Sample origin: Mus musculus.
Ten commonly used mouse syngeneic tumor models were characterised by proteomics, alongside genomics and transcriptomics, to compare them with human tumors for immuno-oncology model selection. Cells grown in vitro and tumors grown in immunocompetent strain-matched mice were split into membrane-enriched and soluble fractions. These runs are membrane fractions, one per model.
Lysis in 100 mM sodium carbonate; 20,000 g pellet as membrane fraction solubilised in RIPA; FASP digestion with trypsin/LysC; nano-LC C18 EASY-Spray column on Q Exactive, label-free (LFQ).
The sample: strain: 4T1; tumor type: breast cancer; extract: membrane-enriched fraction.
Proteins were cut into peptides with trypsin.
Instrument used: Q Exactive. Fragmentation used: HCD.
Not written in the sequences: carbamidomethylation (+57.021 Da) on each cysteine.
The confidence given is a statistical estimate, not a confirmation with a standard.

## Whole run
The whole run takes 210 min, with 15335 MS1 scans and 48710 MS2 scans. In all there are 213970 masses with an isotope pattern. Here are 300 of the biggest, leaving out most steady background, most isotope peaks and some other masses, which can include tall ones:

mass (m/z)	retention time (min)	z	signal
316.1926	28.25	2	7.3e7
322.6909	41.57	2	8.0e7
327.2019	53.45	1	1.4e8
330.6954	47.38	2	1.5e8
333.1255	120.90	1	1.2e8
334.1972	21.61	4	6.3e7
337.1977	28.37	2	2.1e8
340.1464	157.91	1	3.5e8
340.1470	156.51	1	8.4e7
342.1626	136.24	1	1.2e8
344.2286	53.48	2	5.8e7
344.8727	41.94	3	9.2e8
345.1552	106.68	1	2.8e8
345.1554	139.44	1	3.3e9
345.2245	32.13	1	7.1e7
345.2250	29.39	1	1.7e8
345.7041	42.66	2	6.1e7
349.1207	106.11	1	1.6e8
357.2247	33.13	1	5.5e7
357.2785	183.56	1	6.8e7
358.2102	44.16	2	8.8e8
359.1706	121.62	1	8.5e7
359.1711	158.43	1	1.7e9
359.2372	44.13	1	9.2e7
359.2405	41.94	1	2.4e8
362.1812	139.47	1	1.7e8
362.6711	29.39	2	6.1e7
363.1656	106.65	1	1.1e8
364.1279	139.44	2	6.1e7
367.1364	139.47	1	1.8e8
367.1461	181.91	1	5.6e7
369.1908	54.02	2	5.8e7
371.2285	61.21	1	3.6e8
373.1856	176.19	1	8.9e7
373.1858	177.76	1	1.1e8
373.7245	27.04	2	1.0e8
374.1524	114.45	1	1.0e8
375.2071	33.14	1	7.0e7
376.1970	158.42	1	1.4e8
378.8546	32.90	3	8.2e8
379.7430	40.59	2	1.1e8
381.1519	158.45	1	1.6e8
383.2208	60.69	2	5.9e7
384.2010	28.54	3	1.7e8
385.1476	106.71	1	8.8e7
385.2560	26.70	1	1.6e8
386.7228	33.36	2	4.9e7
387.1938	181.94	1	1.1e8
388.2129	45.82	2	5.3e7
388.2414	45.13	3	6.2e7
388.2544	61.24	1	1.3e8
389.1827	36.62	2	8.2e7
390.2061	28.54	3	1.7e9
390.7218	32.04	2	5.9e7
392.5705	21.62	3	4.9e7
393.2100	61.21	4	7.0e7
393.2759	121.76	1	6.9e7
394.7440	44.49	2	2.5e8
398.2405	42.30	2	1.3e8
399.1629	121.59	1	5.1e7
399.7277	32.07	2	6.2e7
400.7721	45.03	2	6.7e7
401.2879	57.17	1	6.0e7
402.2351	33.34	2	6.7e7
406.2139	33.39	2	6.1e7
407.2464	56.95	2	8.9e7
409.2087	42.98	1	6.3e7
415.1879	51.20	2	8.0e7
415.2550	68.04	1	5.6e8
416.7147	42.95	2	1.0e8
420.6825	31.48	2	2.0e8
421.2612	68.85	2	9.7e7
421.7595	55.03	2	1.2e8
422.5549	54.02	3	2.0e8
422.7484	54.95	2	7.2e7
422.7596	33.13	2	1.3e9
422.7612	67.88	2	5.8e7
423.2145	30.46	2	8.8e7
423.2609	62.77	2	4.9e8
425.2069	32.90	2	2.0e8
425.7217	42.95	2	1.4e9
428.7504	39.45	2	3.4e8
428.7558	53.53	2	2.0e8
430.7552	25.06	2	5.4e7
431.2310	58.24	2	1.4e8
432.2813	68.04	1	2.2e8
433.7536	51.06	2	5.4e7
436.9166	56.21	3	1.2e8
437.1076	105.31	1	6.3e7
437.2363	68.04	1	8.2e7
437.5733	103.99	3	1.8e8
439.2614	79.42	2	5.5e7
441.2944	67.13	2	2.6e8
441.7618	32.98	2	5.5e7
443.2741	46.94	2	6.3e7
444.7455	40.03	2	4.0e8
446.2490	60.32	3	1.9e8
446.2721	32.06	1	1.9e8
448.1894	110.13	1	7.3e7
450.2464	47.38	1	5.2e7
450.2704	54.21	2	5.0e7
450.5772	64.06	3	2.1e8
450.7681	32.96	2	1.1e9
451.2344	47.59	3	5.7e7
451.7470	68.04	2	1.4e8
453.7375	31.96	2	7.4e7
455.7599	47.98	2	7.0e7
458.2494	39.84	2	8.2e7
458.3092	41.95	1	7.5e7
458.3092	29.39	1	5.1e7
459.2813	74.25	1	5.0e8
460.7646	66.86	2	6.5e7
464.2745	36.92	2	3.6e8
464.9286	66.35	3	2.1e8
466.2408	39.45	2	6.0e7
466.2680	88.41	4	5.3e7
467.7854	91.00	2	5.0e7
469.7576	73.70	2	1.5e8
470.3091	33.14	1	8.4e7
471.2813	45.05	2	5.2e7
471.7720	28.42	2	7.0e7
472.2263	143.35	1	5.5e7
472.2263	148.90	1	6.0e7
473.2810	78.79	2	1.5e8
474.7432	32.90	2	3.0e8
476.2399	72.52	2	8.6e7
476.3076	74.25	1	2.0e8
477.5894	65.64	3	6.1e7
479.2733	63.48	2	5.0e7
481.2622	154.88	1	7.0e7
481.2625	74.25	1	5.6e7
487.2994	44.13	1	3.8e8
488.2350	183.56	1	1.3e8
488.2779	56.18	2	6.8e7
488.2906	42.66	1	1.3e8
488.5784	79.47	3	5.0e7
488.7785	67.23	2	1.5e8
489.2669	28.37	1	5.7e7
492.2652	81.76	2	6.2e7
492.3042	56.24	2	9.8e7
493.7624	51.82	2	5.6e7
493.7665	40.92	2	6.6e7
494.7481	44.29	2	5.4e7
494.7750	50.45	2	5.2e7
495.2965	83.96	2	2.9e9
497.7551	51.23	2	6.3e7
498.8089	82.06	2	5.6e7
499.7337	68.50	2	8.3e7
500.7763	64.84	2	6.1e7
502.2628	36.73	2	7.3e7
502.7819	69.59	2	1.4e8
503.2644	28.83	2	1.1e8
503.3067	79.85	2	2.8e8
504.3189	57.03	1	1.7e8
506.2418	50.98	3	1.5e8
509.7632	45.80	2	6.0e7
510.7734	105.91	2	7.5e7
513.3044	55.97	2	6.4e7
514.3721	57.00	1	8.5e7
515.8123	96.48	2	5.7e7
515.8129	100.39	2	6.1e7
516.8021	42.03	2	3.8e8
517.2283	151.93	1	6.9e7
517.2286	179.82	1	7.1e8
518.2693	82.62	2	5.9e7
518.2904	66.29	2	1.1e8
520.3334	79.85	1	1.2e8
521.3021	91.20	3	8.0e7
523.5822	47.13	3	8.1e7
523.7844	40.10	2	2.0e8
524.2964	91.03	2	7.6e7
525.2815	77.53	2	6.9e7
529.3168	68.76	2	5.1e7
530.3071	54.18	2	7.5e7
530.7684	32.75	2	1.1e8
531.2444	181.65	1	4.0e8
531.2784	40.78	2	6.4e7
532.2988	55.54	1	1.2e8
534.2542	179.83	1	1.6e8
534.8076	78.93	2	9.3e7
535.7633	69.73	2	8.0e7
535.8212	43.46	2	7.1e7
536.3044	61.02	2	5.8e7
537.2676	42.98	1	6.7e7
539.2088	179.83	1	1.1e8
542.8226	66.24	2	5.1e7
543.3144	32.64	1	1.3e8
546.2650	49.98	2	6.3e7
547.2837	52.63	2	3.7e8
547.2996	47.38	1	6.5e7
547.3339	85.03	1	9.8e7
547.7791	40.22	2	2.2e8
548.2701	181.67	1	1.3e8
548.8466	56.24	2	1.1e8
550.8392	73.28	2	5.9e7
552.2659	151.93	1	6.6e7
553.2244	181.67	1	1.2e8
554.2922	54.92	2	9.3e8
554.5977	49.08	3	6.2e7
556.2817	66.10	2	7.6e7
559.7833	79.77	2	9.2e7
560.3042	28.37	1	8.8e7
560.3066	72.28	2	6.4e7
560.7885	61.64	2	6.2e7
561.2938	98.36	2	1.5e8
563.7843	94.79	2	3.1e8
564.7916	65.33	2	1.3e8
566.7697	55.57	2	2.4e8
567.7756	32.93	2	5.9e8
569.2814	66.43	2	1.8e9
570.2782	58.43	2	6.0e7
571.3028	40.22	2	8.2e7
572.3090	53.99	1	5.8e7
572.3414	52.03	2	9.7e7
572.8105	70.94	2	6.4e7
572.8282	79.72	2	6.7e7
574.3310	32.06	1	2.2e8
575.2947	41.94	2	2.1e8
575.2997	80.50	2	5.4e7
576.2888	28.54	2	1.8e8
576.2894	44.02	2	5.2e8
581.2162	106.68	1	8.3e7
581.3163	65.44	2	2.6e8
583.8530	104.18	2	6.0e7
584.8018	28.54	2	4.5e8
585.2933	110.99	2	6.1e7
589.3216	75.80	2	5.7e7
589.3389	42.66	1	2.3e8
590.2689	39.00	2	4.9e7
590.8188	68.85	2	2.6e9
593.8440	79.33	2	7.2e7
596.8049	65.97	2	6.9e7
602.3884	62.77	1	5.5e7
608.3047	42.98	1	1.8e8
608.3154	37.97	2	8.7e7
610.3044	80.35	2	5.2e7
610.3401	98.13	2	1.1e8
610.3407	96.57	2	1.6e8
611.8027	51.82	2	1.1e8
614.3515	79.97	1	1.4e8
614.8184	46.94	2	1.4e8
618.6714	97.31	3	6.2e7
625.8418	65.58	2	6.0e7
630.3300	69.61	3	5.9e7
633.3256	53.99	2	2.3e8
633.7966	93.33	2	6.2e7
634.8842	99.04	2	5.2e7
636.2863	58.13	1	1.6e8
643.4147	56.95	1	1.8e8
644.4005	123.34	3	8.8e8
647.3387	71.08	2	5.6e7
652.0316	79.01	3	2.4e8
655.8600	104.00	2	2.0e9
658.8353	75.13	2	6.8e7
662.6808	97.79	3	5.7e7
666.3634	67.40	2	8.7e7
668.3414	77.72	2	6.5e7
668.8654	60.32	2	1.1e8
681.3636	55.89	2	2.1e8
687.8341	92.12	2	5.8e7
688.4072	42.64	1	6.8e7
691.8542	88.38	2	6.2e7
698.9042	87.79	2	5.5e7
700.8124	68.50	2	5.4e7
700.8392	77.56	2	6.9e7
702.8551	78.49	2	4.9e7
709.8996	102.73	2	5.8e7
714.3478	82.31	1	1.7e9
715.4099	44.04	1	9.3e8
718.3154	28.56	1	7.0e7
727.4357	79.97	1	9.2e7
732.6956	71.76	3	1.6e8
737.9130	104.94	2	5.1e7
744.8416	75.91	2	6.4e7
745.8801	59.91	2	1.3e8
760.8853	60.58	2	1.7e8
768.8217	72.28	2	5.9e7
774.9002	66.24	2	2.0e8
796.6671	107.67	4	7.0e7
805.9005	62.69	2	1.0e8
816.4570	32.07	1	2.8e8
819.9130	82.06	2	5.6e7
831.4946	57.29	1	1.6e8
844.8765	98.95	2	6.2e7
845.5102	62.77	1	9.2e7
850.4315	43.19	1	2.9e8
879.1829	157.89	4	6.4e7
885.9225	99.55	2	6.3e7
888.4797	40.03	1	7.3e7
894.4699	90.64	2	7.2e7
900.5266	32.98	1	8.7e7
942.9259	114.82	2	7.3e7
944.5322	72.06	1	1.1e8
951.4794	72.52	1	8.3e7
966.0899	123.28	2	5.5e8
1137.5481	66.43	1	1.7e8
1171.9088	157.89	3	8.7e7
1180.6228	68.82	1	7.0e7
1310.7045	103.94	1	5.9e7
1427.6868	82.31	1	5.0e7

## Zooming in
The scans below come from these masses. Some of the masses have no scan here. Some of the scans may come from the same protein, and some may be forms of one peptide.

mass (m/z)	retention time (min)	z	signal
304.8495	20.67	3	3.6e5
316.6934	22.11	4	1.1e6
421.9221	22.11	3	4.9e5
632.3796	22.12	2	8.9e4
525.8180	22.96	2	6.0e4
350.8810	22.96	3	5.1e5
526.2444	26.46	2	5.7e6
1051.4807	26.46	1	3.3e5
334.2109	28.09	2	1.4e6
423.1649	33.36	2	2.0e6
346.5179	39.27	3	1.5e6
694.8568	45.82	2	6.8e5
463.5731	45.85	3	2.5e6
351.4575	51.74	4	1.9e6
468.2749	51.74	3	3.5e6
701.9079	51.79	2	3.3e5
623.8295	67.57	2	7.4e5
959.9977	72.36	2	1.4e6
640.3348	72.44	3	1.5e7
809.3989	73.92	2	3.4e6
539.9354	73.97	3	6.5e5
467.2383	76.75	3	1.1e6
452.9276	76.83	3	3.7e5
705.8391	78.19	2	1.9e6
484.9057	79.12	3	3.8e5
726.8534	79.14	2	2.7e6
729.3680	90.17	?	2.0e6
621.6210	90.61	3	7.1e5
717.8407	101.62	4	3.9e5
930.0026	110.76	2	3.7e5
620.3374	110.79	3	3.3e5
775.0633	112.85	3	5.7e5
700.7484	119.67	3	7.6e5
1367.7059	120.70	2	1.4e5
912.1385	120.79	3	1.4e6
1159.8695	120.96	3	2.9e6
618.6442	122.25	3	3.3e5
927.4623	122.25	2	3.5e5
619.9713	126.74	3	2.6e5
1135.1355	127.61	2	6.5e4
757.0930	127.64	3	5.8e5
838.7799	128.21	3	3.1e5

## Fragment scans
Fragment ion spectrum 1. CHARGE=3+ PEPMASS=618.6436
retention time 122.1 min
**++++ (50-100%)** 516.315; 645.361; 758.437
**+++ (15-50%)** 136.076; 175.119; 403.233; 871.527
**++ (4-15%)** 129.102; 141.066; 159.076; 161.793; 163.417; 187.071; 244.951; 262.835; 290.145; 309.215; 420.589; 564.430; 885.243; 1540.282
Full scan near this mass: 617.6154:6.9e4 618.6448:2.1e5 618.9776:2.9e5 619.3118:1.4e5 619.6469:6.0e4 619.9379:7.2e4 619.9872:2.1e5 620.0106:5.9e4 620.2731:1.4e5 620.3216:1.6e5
What each peak is: [(175.119, "y1"), (290.145, "y2"), (403.233, "y3"), (516.315, "y4"), (645.361, "y5"), (758.437, "y6"), (871.527, "y7"), (187.071, "b2"), (159.076, "a2"), (136.076, "imm(Y)")]
Matches:
  GEESTTTNYLIELIDR: confident, 99%
Source protein: Disintegrin and metalloproteinase domain-containing protein 17 (Adam17, Q9Z0F8)

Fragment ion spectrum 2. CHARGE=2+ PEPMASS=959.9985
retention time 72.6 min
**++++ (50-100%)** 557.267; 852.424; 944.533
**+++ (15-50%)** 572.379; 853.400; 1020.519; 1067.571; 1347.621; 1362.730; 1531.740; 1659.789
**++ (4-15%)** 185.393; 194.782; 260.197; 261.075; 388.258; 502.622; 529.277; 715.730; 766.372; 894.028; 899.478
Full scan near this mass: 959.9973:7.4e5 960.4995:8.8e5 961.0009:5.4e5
What each peak is: [(260.197, "y2"), (388.258, "y3"), (572.379, "y5"), (899.478, "y8"), (1067.571, "y10"), (1362.730, "y13"), (557.267, "b5"), (852.424, "b8"), (1020.519, "b10"), (1347.621, "b13"), (1531.740, "b15"), (766.372, "b15++"), (1659.789, "b16"), (529.277, "a5")]
Matches:
  REEAAPPTPAPDDLAQLK: fairly confident, 90%
Source protein: Protein LYRIC (Mtdh, Q80WJ7)

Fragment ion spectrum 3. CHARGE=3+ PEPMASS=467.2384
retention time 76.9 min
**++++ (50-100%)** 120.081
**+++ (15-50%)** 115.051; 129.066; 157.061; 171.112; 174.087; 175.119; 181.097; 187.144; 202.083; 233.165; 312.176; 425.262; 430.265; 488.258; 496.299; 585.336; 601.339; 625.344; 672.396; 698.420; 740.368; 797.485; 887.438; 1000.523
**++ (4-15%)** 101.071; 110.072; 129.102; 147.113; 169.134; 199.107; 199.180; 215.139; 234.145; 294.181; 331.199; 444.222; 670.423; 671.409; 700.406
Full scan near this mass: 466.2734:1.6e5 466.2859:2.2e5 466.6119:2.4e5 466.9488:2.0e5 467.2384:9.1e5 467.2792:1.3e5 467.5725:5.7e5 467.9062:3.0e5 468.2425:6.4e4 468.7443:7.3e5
What each peak is: [(175.119, "y1"), (312.176, "y2"), (425.262, "y3"), (496.299, "y4"), (625.344, "y5"), (740.368, "y6"), (887.438, "y7"), (444.222, "y7++"), (1000.523, "y8"), (202.083, "b2"), (174.087, "a2"), (171.112, "int(PT-CO)"), (181.097, "int(PT-H2O)"), (187.144, "int(TL-CO)"), (199.107, "int(PT)"), (215.139, "int(TL)"), (110.072, "imm(H)"), (120.081, "imm(F)")]
Matches:
  NSPTLFDEALHR: confident, 99%
Source protein: Gag-Pol polyprotein (A0A240FAT1)
Likely interfering peptide: LRLDSIVIQQGR (3+, m/z 466.61): y4 488.258, b5 585.336, y5 601.339, b6 698.420, y6 700.406, b7 797.485

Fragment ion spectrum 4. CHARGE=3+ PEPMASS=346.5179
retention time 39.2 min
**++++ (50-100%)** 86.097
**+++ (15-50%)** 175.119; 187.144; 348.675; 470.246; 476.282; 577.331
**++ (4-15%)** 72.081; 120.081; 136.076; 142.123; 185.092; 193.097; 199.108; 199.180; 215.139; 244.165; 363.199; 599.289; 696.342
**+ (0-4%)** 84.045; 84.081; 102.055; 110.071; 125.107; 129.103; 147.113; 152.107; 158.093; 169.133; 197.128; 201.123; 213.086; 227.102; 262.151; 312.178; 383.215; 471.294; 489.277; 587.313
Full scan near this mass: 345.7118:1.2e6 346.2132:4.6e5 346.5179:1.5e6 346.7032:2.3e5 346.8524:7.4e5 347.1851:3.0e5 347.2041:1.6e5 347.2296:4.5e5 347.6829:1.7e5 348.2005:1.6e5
What each peak is: [(175.119, "y1"), (312.178, "y2"), (383.215, "y3"), (470.246, "y4"), (599.289, "y5"), (696.342, "y6"), (348.675, "y6++"), (158.093, "y1-NH3"), (199.180, "a2"), (185.092, "int(DP-CO)"), (199.108, "int(PE-CO)"), (213.086, "int(DP)"), (227.102, "int(PE)"), (84.045, "imm(E-H2O)"), (86.097, "imm(L/I)"), (102.055, "imm(E)"), (110.071, "imm(H)")]
Matches:
  LLDPESAHR: confident, 99%
Source protein: Dihydroorotate dehydrogenase (quinone), mitochondrial (Dhodh, O35435)

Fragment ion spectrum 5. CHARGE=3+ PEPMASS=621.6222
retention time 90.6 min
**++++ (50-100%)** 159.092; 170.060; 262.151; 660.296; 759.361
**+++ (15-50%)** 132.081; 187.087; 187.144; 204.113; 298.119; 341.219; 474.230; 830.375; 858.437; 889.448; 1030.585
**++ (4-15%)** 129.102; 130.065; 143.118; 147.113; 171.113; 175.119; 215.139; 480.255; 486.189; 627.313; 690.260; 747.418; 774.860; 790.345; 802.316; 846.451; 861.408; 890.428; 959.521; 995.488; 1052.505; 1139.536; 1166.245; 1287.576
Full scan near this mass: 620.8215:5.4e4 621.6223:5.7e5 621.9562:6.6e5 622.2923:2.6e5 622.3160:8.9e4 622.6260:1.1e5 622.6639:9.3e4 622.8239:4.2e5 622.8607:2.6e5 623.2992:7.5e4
What each peak is: [(175.119, "y1"), (262.151, "y2"), (474.230, "y4"), (660.296, "y6"), (759.361, "y7"), (858.437, "y8"), (995.488, "y9"), (1052.505, "y10"), (1139.536, "y11"), (774.860, "y14++"), (830.375, "y15-NH3++"), (298.119, "b2-NH3"), (159.092, "imm(W)")]
Matches:
  WQDFFSGHVVGEPDSR: confident, 99%
Source protein: Disintegrin and metalloproteinase domain-containing protein 17 (Adam17, Q9Z0F8) (or a close relative)

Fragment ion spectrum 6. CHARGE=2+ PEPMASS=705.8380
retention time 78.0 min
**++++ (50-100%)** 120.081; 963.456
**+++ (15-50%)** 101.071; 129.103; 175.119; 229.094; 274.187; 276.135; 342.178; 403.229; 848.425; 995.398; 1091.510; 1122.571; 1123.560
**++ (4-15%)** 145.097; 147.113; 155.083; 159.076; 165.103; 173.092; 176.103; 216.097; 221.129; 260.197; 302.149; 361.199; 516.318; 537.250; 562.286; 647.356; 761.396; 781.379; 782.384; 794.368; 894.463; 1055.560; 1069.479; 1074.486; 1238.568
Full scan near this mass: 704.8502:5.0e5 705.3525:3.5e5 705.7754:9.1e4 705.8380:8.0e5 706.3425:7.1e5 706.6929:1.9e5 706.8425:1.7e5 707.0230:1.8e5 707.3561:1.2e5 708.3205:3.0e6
What each peak is: [(175.119, "y1"), (274.187, "y2"), (403.229, "y3"), (516.318, "y4"), (647.356, "y5"), (761.396, "y6"), (848.425, "y7"), (963.456, "y8"), (1091.510, "y9"), (1238.568, "y10"), (173.092, "b2"), (1074.486, "y9-NH3"), (537.250, "y9-H2O++"), (155.083, "b2-H2O"), (302.149, "b3-H2O"), (145.097, "a2"), (276.135, "int(FQ)"), (101.071, "imm(Q)"), (120.081, "imm(F)")]
Matches:
  ATFQDSNMLEVR: confident, 99%
Source protein: Dihydroorotate dehydrogenase (quinone), mitochondrial (Dhodh, O35435)

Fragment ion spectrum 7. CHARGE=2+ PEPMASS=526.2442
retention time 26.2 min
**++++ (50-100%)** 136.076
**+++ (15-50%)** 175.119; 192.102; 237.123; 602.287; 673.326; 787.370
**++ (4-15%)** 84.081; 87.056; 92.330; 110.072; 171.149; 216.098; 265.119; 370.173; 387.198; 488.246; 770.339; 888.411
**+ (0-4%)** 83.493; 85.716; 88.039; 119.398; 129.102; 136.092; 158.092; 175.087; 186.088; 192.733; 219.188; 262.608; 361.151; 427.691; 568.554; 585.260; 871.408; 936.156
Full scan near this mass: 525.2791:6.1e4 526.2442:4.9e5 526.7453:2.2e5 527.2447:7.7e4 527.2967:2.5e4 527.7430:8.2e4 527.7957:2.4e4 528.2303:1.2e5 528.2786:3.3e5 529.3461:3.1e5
What each peak is: [(175.119, "y1"), (387.198, "y3"), (488.246, "y4"), (602.287, "y5"), (673.326, "y6"), (787.370, "y7"), (888.411, "y8"), (265.119, "b2"), (158.092, "y1-NH3"), (370.173, "y3-NH3"), (585.260, "y5-NH3"), (770.339, "y7-NH3"), (361.151, "b3-H2O"), (237.123, "a2"), (186.088, "int(NA)"), (216.098, "int(TN)"), (87.056, "imm(N)"), (88.039, "imm(D)"), (136.076, "imm(Y)")]
Matches:
  YTNANTPDR: confident, 99%
Source protein: Chymotrypsinogen A (P00766, Bos taurus), a common contaminant

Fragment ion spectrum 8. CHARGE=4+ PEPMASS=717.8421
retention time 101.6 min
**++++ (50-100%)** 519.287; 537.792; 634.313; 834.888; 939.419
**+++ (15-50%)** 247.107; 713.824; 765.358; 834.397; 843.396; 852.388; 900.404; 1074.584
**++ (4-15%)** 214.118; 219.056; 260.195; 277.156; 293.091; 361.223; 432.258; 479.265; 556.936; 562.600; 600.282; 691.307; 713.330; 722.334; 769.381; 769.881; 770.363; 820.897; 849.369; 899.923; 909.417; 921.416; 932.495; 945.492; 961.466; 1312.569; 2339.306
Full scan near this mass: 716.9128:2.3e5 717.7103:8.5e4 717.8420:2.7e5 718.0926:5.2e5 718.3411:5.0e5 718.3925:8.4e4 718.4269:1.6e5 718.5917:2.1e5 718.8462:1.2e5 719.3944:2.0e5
What each peak is: [(361.223, "y3"), (432.258, "y4"), (519.287, "y5"), (634.313, "y6"), (765.358, "y7"), (852.388, "y8"), (939.419, "y9"), (1312.569, "y12"), (713.330, "y13++"), (770.363, "y14++"), (722.334, "b12++"), (843.396, "b14++"), (562.600, "b14+++"), (921.416, "y9-H2O"), (713.824, "b12-NH3++"), (769.881, "b13-H2O++"), (834.397, "b14-H2O++"), (834.888, "b14-NH3++"), (899.923, "b15-H2O++"), (900.404, "b15-NH3++")]
Matches:
  QYESLSLFHHSNIEMLSSMDSASVR: fairly confident, 90%
Source protein: Disintegrin and metalloproteinase domain-containing protein 17 (Adam17, Q9Z0F8)

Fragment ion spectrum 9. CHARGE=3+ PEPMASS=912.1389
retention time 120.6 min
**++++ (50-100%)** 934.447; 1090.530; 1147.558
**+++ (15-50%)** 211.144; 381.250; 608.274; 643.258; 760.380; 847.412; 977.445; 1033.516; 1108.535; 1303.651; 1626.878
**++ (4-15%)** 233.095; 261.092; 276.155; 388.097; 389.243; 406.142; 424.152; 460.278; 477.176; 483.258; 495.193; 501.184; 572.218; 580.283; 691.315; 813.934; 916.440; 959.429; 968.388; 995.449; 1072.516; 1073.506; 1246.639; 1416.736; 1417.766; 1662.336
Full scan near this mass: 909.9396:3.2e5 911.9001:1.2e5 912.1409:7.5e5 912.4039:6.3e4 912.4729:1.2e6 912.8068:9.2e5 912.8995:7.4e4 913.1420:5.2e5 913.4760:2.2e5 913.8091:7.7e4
What each peak is: [(276.155, "y2"), (389.243, "y3"), (460.278, "y4"), (760.380, "y7"), (847.412, "y8"), (934.447, "y9"), (1033.516, "y10"), (1090.530, "y11"), (1147.558, "y12"), (1246.639, "y13"), (1303.651, "y14"), (1416.736, "y15"), (1626.878, "y17"), (813.934, "y17++"), (261.092, "b2"), (424.152, "b3"), (495.193, "b4"), (608.274, "b5"), (995.449, "b9"), (1108.535, "b10"), (916.440, "y9-H2O"), (1072.516, "y11-H2O"), (1073.506, "y11-NH3"), (406.142, "b3-H2O"), (477.176, "b4-H2O"), (691.315, "b6-H2O"), (977.445, "b9-H2O"), (233.095, "a2"), (580.283, "a5"), (211.144, "int(IP)"), (381.250, "int(PIIG)")]
Matches:
  EMYALTQGTIPIIGVGGVSSGQDALEK: confident, 99%
Source protein: Dihydroorotate dehydrogenase (quinone), mitochondrial (Dhodh, O35435)

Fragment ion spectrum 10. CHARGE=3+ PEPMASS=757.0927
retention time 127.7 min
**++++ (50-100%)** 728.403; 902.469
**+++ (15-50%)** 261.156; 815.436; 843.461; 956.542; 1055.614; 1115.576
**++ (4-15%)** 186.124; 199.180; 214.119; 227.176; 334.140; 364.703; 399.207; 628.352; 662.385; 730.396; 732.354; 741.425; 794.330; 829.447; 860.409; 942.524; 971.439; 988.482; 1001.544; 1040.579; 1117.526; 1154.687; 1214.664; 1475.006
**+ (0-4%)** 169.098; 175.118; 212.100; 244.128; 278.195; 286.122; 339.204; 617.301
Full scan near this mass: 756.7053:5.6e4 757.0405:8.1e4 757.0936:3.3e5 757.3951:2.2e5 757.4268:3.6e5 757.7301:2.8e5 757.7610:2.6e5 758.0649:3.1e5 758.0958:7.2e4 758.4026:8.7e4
What each peak is: [(175.118, "y1"), (728.403, "y7"), (364.703, "y7++"), (815.436, "y8"), (902.469, "y9"), (1001.544, "y10"), (1115.576, "y11"), (1214.664, "y12"), (227.176, "b2"), (843.461, "b8"), (956.542, "b9"), (1055.614, "b10"), (1154.687, "b11"), (662.385, "b7-H2O"), (199.180, "a2"), (186.124, "int(VN-CO)"), (214.119, "int(VN)"), (339.204, "int(GPLA)")]
Matches:
  ILGPLADYLVVNVSSPNTAGLR: fairly confident, 90%
Source protein: Dihydroorotate dehydrogenase (quinone), mitochondrial (Dhodh, O35435)
Likely interfering peptide: KTPMGIILDALEQQEDNINK (3+, m/z 757.40): y2 261.156, b6 628.352, y6 732.354, y7 860.409, b10 1040.579

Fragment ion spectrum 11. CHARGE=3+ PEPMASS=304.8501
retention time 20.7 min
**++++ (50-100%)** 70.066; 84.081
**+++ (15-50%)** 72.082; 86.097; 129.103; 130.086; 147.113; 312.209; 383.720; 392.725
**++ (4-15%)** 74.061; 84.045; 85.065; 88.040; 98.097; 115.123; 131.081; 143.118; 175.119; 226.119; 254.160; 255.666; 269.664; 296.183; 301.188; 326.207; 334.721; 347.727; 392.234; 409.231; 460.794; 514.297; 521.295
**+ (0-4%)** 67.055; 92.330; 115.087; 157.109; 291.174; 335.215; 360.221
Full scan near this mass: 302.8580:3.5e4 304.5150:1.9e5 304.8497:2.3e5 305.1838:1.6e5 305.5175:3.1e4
What each peak is: [(147.113, "y1"), (74.061, "y1++"), (157.109, "b2++"), (269.664, "b4++"), (326.207, "b5++"), (383.720, "b6++"), (129.103, "y1-H2O"), (130.086, "y1-NH3"), (296.183, "b2-NH3"), (521.295, "b4-NH3"), (226.119, "int(PQ)"), (254.160, "int(RP)"), (70.066, "imm(P)"), (84.045, "imm(Q-NH3)"), (84.081, "imm(K-NH3)"), (86.097, "imm(L/I)"), (88.040, "imm(D)")]
Matches:
  RRPQLDK: leaning, 65%
  RRPQIDK: doubtful, 30%
Source protein: Gag-Pol polyprotein (A0A240FAT1)

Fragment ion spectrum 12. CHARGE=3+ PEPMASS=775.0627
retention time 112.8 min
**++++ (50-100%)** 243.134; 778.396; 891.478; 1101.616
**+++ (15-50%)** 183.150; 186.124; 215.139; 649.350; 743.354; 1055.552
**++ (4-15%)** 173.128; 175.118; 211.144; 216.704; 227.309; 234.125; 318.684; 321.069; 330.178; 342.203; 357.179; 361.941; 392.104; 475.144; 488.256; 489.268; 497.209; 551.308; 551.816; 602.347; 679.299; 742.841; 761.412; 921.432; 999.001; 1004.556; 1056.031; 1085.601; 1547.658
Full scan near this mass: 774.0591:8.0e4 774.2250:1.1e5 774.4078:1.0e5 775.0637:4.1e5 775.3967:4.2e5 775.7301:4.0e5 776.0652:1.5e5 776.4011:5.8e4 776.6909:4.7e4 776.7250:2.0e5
What each peak is: [(649.350, "y6"), (778.396, "y7"), (891.478, "y8"), (1004.556, "y9"), (1101.616, "y10"), (551.308, "y10++"), (243.134, "b2"), (342.203, "b3"), (489.268, "b4"), (602.347, "b5"), (215.139, "a2"), (183.150, "int(PI-CO)"), (211.144, "int(PI)"), (321.069, "int(CC)"), (392.104, "int(CCA)")]
Matches:
  LEVFLCCATQPIIESSTNIK: fairly confident, 90%
Source protein: Protein XRP2 (Rp2, Q9EPK2)

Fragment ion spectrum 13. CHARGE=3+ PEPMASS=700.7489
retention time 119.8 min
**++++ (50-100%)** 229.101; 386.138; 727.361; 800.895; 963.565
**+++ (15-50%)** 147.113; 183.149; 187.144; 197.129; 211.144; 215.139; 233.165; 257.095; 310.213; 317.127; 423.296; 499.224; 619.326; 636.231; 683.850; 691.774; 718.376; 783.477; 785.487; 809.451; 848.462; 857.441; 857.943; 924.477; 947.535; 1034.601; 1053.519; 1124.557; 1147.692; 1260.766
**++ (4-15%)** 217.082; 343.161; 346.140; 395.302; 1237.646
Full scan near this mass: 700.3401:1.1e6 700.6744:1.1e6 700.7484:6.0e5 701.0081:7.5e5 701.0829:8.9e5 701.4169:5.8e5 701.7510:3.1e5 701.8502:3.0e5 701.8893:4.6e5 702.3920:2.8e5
What each peak is: [(147.113, "y1"), (963.565, "y9"), (1034.601, "y10"), (1147.692, "y11"), (1260.766, "y12"), (785.487, "y15++"), (215.139, "b2"), (197.129, "b2-H2O"), (187.144, "a2"), (310.213, "int(PLV)"), (317.127, "int(MGQ)"), (423.296, "int(PLVI)")]
Matches:
  LTMGQPLVILAPHAVEALVK: fairly confident, 90%
Source protein: Gag-Pol polyprotein (A0A240FAT1)

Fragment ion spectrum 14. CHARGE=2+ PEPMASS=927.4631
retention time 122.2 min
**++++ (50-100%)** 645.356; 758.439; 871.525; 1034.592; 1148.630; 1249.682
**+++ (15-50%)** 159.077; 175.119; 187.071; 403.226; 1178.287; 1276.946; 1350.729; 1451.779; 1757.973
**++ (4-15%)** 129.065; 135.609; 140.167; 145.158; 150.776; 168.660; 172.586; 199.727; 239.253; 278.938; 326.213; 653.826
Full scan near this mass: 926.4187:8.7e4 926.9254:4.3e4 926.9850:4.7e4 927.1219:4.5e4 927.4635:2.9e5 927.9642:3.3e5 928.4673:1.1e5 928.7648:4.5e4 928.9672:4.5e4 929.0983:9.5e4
Same neutral mass as scan 1, in a different charge state and at about the same time. Shared peaks include scan 1's b2, y1, y3, y5, y6 and y7.
What each peak is: [(175.119, "y1"), (403.226, "y3"), (645.356, "y5"), (758.439, "y6"), (871.525, "y7"), (1034.592, "y8"), (1148.630, "y9"), (1249.682, "y10"), (1350.729, "y11"), (1451.779, "y12"), (187.071, "b2"), (159.077, "a2")]
Matches:
  GEESTTTNYLIELIDR: confident, 99%
Source protein: Disintegrin and metalloproteinase domain-containing protein 17 (Adam17, Q9Z0F8)

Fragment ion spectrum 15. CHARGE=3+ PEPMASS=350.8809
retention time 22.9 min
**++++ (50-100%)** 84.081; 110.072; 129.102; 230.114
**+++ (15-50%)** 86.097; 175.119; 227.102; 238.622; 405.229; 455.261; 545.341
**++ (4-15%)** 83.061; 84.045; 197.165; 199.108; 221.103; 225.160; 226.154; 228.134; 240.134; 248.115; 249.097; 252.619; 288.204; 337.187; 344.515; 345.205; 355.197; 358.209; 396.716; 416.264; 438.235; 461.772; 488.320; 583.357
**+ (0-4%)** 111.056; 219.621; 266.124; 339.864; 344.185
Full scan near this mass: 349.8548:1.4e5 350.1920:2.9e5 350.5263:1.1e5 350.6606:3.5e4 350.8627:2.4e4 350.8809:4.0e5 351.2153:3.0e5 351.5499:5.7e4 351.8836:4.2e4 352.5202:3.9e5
What each peak is: [(230.114, "y2"), (358.209, "y3"), (455.261, "y4"), (228.134, "y4++"), (583.357, "y5"), (405.229, "y7++"), (461.772, "y8++"), (438.235, "y4-NH3"), (219.621, "y4-NH3++"), (396.716, "y7-NH3++"), (225.160, "b2-NH3"), (345.205, "precursor-NH3+++"), (337.187, "int(PEK-H2O)"), (355.197, "int(PEK)"), (84.045, "imm(E-H2O)"), (84.081, "imm(K-NH3)"), (86.097, "imm(L/I)")]
Matches:
  KLPEKPKPN: confident, 99%
Source protein: Protein LYRIC (Mtdh, Q80WJ7)

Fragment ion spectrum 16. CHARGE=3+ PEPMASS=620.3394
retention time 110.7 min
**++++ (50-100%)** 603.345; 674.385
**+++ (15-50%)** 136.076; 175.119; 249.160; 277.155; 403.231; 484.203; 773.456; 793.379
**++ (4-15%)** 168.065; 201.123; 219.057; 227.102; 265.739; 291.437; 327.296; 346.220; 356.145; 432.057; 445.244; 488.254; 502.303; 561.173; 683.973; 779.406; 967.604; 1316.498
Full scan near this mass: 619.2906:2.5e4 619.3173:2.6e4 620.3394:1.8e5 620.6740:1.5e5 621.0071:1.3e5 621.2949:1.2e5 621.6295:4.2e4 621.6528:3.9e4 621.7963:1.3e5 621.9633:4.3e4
What each peak is: [(175.119, "y1"), (403.231, "y3"), (502.303, "y4"), (674.385, "y6"), (773.456, "y7"), (277.155, "b2"), (603.345, "b6"), (249.160, "a2"), (201.123, "int(TV)"), (227.102, "int(PE)"), (356.145, "int(PEE)"), (484.203, "int(PEEQ)"), (136.076, "imm(Y)")]
Matches:
  LYVGGLPEEQVATVLDR: fairly confident, 90%
Source protein: Agrin (Agrn, A2ASQ1)

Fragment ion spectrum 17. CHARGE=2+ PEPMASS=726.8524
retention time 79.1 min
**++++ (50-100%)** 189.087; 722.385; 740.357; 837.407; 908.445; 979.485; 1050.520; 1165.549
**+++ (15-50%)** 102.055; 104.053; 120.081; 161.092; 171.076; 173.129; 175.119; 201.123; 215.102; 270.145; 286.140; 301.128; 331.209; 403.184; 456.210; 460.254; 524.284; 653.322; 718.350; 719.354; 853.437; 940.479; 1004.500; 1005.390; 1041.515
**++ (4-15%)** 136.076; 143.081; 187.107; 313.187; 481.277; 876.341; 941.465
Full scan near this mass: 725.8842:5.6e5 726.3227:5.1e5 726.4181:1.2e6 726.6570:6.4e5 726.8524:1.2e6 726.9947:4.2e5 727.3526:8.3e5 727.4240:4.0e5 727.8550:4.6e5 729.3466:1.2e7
What each peak is: [(175.119, "y1"), (331.209, "y3"), (460.254, "y4"), (722.385, "y6"), (837.407, "y7"), (908.445, "y8"), (979.485, "y9"), (1050.520, "y10"), (1165.549, "y11"), (189.087, "b2"), (403.184, "b4"), (171.076, "b2-H2O"), (270.145, "b3-H2O"), (456.210, "b5-H2O"), (161.092, "a2"), (143.081, "int(AA)"), (187.107, "int(SV)"), (215.102, "int(VD)"), (286.140, "int(VDA)"), (102.055, "imm(E)"), (136.076, "imm(Y)")]
Matches:
  TSVDAAADYVEGVR: confident, 99%
Source protein: Dihydroorotate dehydrogenase (quinone), mitochondrial (Dhodh, O35435)

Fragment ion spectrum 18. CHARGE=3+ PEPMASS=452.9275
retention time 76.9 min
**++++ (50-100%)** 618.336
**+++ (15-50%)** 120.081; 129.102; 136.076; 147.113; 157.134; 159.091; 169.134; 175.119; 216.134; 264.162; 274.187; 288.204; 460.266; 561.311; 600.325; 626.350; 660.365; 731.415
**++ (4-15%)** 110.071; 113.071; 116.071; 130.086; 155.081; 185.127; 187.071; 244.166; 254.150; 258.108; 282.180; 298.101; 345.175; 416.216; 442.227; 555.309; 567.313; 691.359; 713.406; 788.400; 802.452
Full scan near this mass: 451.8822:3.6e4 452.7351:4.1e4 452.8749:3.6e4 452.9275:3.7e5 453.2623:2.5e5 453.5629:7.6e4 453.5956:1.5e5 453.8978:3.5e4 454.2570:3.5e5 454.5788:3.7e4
What each peak is: [(175.119, "y1"), (274.187, "y2"), (460.266, "y3"), (561.311, "y4"), (618.336, "y5"), (731.415, "y6"), (802.452, "y7"), (216.134, "b2"), (345.175, "b3"), (442.227, "b4"), (555.309, "b5"), (626.350, "b6"), (600.325, "y5-H2O"), (713.406, "y6-H2O"), (157.134, "int(IA-CO)"), (185.127, "int(IA)"), (282.180, "int(PIA)"), (159.091, "imm(W)")]
Matches:
  SKEPIALGTWVR: confident, 99%
Source protein: Agrin (Agrn, A2ASQ1)

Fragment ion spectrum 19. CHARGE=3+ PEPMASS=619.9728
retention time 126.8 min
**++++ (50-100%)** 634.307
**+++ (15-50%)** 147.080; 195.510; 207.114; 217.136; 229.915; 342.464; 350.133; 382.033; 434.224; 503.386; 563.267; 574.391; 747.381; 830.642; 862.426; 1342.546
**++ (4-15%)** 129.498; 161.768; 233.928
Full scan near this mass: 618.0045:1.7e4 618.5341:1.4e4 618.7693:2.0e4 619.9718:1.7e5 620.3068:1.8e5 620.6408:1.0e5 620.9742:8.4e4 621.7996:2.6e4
What each peak is: [(434.224, "y4"), (563.267, "y5"), (634.307, "y6"), (747.381, "y7"), (862.426, "y8"), (217.136, "a2"), (350.133, "int(SFD)")]
Matches:
  MLLEQFSFDIAEEASK: fairly confident, 90%
Source protein: Disintegrin and metalloproteinase domain-containing protein 17 (Adam17, Q9Z0F8)

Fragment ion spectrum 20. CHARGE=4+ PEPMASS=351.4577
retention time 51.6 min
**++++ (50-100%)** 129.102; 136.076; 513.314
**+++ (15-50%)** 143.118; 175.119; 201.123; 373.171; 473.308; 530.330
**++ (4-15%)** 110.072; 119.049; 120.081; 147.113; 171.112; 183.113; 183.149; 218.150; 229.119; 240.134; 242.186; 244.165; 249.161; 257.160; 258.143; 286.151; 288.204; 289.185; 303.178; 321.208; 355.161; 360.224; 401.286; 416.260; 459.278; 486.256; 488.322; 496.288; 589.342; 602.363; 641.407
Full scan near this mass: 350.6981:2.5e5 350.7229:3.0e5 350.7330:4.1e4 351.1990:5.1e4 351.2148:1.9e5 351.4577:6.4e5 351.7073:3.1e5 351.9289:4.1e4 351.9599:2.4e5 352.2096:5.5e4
What each peak is: [(175.119, "y1"), (303.178, "y2"), (416.260, "y3"), (513.314, "y4"), (257.160, "y4++"), (641.407, "y5"), (321.208, "y5++"), (459.278, "y7++"), (258.143, "b2"), (373.171, "b3"), (486.256, "b4"), (286.151, "y2-NH3"), (496.288, "y4-NH3"), (240.134, "b2-H2O"), (355.161, "b3-H2O"), (201.123, "int(DL-CO)"), (229.119, "int(DL)"), (242.186, "int(LK)"), (136.076, "imm(Y)")]
Matches:
  KEDLYLKPIQR: confident, 99%
Source protein: Elongation factor 2 (Eef2, P58252)

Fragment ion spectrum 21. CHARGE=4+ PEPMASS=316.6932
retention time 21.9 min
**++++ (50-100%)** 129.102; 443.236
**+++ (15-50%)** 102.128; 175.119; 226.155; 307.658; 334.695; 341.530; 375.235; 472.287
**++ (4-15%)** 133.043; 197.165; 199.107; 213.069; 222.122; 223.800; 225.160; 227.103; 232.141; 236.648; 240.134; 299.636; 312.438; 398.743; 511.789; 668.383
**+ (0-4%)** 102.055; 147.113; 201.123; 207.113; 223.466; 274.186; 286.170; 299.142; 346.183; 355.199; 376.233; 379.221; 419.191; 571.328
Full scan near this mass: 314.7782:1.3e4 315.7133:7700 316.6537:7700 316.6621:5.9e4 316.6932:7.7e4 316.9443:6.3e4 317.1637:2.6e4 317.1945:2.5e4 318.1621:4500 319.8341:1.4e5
Compared with scan 15, the neutral mass is about 213.12 Da heavier. Moved by the same mass, divided by the ion's charge: scan 15's y2 to 443.236 (y4 here), y3 to 571.328 (y5 here), y4 to 668.383 (y6 here), y4++ to 334.695 (y6++ here), y7++ to 511.789 (y9++ here).
What each peak is: [(175.119, "y1"), (232.141, "y2"), (346.183, "y3"), (443.236, "y4"), (222.122, "y4++"), (571.328, "y5"), (286.170, "y5++"), (668.383, "y6"), (334.695, "y6++"), (223.466, "y6+++"), (398.743, "y7++"), (511.789, "y9++"), (341.530, "y9+++"), (379.221, "y10+++"), (225.160, "b2-NH3"), (312.438, "precursor-NH3++++"), (355.199, "int(PEK)"), (102.055, "imm(E)")]
Matches:
  KLPEKPKPNGR: confident, 99%
Source protein: Protein LYRIC (Mtdh, Q80WJ7)

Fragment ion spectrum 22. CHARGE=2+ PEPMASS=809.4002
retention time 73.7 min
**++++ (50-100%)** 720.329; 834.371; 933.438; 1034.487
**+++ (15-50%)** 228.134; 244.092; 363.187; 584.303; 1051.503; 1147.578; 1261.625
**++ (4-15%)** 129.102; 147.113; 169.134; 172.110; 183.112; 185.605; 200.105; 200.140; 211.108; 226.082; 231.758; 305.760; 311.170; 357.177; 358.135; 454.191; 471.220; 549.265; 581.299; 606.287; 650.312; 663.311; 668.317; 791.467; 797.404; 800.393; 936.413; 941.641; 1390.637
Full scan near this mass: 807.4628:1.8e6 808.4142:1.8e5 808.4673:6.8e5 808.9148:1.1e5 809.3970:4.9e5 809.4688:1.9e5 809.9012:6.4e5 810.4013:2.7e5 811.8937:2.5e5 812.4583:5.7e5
What each peak is: [(147.113, "y1"), (363.187, "y3"), (549.265, "y4"), (606.287, "y5"), (663.311, "y6"), (720.329, "y7"), (834.371, "y8"), (933.438, "y9"), (1034.487, "y10"), (1147.578, "y11"), (1261.625, "y12"), (1390.637, "y13"), (228.134, "b2"), (357.177, "b3"), (471.220, "b4"), (584.303, "b5"), (129.102, "y1-H2O"), (211.108, "b2-NH3"), (454.191, "b4-NH3"), (668.317, "b6-NH3"), (1051.503, "b11-H2O"), (200.140, "a2"), (800.393, "precursor-H2O++"), (226.082, "int(NE-H2O)"), (244.092, "int(NE)"), (358.135, "int(NEN)")]
Matches:
  LNENLTVNGGGWSEK: confident, 99%
Source protein: Protein LYRIC (Mtdh, Q80WJ7)

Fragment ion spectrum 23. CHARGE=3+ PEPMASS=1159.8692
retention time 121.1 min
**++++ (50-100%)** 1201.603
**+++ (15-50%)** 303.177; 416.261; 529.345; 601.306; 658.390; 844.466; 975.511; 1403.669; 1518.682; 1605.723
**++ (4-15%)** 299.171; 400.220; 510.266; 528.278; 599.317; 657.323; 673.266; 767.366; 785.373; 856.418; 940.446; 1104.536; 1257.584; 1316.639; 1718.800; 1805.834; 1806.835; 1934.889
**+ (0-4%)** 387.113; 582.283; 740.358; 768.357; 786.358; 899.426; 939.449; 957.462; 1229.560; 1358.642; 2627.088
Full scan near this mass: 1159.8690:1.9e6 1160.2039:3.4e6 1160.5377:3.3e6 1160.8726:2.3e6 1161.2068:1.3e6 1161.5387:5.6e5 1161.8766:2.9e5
What each peak is: [(303.177, "y2"), (416.261, "y3"), (529.345, "y4"), (658.390, "y5"), (844.466, "y6"), (975.511, "y7"), (1104.536, "y8"), (1201.603, "y9"), (601.306, "y9++"), (1316.639, "y10"), (1403.669, "y11"), (1518.682, "y12"), (1605.723, "y13"), (1718.800, "y14"), (1805.834, "y15"), (1934.889, "y16"), (299.171, "b3"), (400.220, "b4"), (528.278, "b5"), (599.317, "b6"), (785.373, "b8"), (856.418, "b9"), (957.462, "b10"), (1257.584, "b13"), (1358.642, "b14"), (510.266, "b5-H2O"), (582.283, "b6-NH3"), (767.366, "b8-H2O"), (768.357, "b8-NH3"), (939.449, "b10-H2O"), (940.446, "b10-NH3"), (673.266, "int(PEMWE)"), (1806.835, "y15 isotope")]
Matches:
  VAQTQAGEATGGWTGQESLSDSDPEMWELLQR: leaning, 75%

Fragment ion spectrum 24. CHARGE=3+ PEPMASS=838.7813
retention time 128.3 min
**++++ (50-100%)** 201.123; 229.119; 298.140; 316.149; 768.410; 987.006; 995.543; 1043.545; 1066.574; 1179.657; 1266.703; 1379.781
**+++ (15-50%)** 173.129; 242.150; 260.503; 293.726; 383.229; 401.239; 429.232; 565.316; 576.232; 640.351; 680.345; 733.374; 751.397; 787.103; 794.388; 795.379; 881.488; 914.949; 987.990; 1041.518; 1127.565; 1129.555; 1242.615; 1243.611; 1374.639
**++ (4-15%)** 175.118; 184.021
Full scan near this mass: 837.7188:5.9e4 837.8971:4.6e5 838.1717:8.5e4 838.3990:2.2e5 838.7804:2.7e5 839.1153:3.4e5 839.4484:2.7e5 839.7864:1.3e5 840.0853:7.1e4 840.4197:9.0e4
What each peak is: [(175.118, "y1"), (640.351, "y5"), (768.410, "y6"), (881.488, "y7"), (995.543, "y8"), (1066.574, "y9"), (1179.657, "y10"), (1266.703, "y11"), (1379.781, "y12"), (987.006, "y17++"), (1043.545, "y18++"), (229.119, "b2"), (316.149, "b3"), (429.232, "b4"), (298.140, "b3-H2O"), (201.123, "a2"), (401.239, "a4"), (242.150, "int(IQ)")]
Matches:
  LDSLLSDYDILSLANIQQHSIR: confident, 99%
Source protein: Disintegrin and metalloproteinase domain-containing protein 17 (Adam17, Q9Z0F8)

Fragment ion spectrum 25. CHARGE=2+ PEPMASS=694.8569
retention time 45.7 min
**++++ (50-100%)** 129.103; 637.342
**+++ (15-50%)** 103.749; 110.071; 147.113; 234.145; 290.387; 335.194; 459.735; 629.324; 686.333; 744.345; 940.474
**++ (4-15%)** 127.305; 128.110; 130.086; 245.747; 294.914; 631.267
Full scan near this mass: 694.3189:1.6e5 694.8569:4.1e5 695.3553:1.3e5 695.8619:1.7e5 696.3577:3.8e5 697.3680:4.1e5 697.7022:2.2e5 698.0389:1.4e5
What each peak is: [(147.113, "y1"), (234.145, "y2"), (335.194, "y3"), (637.342, "y11++"), (631.267, "b5"), (940.474, "b8"), (129.103, "y1-H2O"), (130.086, "y1-NH3")]
Matches:
  DTREELPVNTSK: confident, 99%
Source protein: Protein LYRIC (Mtdh, Q80WJ7)

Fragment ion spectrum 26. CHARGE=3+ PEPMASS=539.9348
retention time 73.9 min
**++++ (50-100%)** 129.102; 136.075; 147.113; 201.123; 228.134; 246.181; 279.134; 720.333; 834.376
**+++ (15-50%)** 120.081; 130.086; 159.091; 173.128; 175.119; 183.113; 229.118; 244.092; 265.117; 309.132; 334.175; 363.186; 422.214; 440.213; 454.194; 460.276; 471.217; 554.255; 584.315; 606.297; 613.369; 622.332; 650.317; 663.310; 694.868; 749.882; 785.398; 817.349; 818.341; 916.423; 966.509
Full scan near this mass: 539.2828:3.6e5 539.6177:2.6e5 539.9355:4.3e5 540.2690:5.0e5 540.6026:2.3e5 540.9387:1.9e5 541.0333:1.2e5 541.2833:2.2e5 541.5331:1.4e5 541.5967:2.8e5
The same neutral mass as scan 22, in a different charge state and at about the same time. Shared peaks include that scan's b2, b4, y1, y3, y5, y6, y7 and y8.
What each peak is: [(147.113, "y1"), (363.186, "y3"), (606.297, "y5"), (663.310, "y6"), (720.333, "y7"), (834.376, "y8"), (228.134, "b2"), (471.217, "b4"), (129.102, "y1-H2O"), (130.086, "y1-NH3"), (817.349, "y8-NH3"), (916.423, "y9-NH3"), (454.194, "b4-NH3"), (173.128, "int(TV-CO)"), (183.113, "int(TV-H2O)"), (201.123, "int(TV)"), (244.092, "int(NE)"), (159.091, "imm(W)")]
Matches:
  LNENLTVNGGGWSEK: confident, 99%
Source protein: Protein LYRIC (Mtdh, Q80WJ7)

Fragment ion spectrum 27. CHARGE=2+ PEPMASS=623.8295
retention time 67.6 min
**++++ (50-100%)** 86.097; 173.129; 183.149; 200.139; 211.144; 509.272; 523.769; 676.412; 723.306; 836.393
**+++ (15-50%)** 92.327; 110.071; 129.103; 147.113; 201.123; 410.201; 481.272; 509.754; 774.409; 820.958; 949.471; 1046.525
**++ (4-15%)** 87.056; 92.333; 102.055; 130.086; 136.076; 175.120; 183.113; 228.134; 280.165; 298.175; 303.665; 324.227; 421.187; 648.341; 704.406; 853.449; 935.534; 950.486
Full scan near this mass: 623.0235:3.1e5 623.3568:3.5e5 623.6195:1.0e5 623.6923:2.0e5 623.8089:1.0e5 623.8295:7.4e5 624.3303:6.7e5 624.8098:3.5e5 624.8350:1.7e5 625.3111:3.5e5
What each peak is: [(147.113, "y1"), (421.187, "y3"), (723.306, "y6"), (836.393, "y7"), (949.471, "y8"), (1046.525, "y9"), (523.769, "y9++"), (201.123, "b2"), (298.175, "b3"), (129.103, "y1-H2O"), (130.086, "y1-NH3"), (183.113, "b2-H2O"), (280.165, "b3-H2O"), (173.129, "a2"), (183.149, "int(LP-CO)"), (211.144, "int(LP)"), (324.227, "int(LPL)"), (86.097, "imm(L/I)"), (87.056, "imm(N)")]
Matches:
  SLPLLSNTNCK: confident, 99%
Source protein: Chymotrypsinogen A (P00766, Bos taurus), a common contaminant

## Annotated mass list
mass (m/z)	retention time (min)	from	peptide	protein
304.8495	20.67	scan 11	RRPQLDK (I or L uncertain)	Gag-Pol polyprotein (A0A240FAT1)
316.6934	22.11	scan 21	KLPEKPKPNGR	Mtdh
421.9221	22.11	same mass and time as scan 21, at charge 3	KLPEKPKPNGR	Mtdh
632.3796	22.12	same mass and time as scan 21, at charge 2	KLPEKPKPNGR	Mtdh
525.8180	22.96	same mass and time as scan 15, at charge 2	KLPEKPKPN	Mtdh
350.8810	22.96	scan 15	KLPEKPKPN	Mtdh
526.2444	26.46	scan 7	YTNANTPDR	Chymotrypsinogen A (P00766) of Bos taurus, a contaminant
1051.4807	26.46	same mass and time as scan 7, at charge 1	YTNANTPDR	Chymotrypsinogen A (P00766) of Bos taurus, a contaminant
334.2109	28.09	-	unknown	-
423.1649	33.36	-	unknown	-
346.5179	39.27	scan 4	LLDPESAHR	Dhodh
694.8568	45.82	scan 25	DTREELPVNTSK	Mtdh
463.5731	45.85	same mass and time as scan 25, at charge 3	DTREELPVNTSK	Mtdh
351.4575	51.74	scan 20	KEDLYLKPIQR	Eef2
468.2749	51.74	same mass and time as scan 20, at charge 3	KEDLYLKPIQR	Eef2
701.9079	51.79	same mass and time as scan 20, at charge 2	KEDLYLKPIQR	Eef2
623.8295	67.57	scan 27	SLPLLSNTNCK	Chymotrypsinogen A (P00766) of Bos taurus, a contaminant
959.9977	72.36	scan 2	REEAAPPTPAPDDLAQLK	Mtdh
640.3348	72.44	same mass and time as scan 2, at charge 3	REEAAPPTPAPDDLAQLK	Mtdh
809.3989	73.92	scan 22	LNENLTVNGGGWSEK	Mtdh
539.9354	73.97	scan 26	LNENLTVNGGGWSEK	Mtdh
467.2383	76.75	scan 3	NSPTLFDEALHR	Gag-Pol polyprotein (A0A240FAT1)
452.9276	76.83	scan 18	SKEPIALGTWVR	Agrn
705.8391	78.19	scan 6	ATFQDSNMLEVR	Dhodh
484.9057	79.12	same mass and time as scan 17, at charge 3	TSVDAAADYVEGVR	Dhodh
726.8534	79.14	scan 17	TSVDAAADYVEGVR	Dhodh
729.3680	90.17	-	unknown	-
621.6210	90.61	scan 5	WQDFFSGHVVGEPDSR	Adam17 (or a close relative)
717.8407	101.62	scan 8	QYESLSLFHHSNIEMLSSMDSASVR	Adam17
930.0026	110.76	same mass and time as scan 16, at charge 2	LYVGGLPEEQVATVLDR	Agrn
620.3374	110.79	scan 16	LYVGGLPEEQVATVLDR	Agrn
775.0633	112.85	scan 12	LEVFLCCATQPIIESSTNIK	Rp2
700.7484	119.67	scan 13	LTMGQPLVILAPHAVEALVK	Gag-Pol polyprotein (A0A240FAT1)
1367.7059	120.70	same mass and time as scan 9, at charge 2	EMYALTQGTIPIIGVGGVSSGQDALEK	Dhodh
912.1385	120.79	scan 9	EMYALTQGTIPIIGVGGVSSGQDALEK	Dhodh
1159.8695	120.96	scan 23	VAQTQAGEATGGWTGQESLSDSDPEMWELLQR (uncertain)	-
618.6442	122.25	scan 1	GEESTTTNYLIELIDR	Adam17
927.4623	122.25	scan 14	GEESTTTNYLIELIDR	Adam17
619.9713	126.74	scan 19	MLLEQFSFDIAEEASK	Adam17
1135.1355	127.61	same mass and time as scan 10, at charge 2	ILGPLADYLVVNVSSPNTAGLR	Dhodh
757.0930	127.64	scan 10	ILGPLADYLVVNVSSPNTAGLR	Dhodh
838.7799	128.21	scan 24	LDSLLSDYDILSLANIQQHSIR	Adam17

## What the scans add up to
- Scans 1, 5, 8, 14, 19 and 24: 5 peptides of Disintegrin and metalloproteinase domain-containing protein 17 (Adam17, Q9Z0F8). These scans cover residues 35-56, 111-126, 242-257, 316-331 and 701-725 of its 827 residues. 1 of the peptides could also come from a close relative.
- Scans 2, 15, 21, 22, 25 and 26: 5 peptides of Protein LYRIC (Mtdh, Q80WJ7). These scans cover residues 89-106, 120-130, 274-288 and 465-476 of its 579 residues.
- Scans 3, 11 and 13: 3 peptides of Gag-Pol polyprotein (A0A240FAT1). These scans cover residues 494-500, 852-863 and 1084-1103 of its 1734 residues.
- Scans 4, 6, 9, 10 and 17: 5 peptides of Dihydroorotate dehydrogenase (quinone), mitochondrial (Dhodh, O35435). These scans cover residues 48-56, 70-81, 186-221 and 318-344 of its 395 residues.
- Scans 7 and 27: 2 peptides of Chymotrypsinogen A (P00766, Bos taurus), a common contaminant. These scans cover residues 146-154 and 159-169 of its 245 residues.
- Scans 16 and 18: 2 peptides of Agrin (Agrn, A2ASQ1). These scans cover residues 1375-1391 and 1597-1608 of its 1950 residues.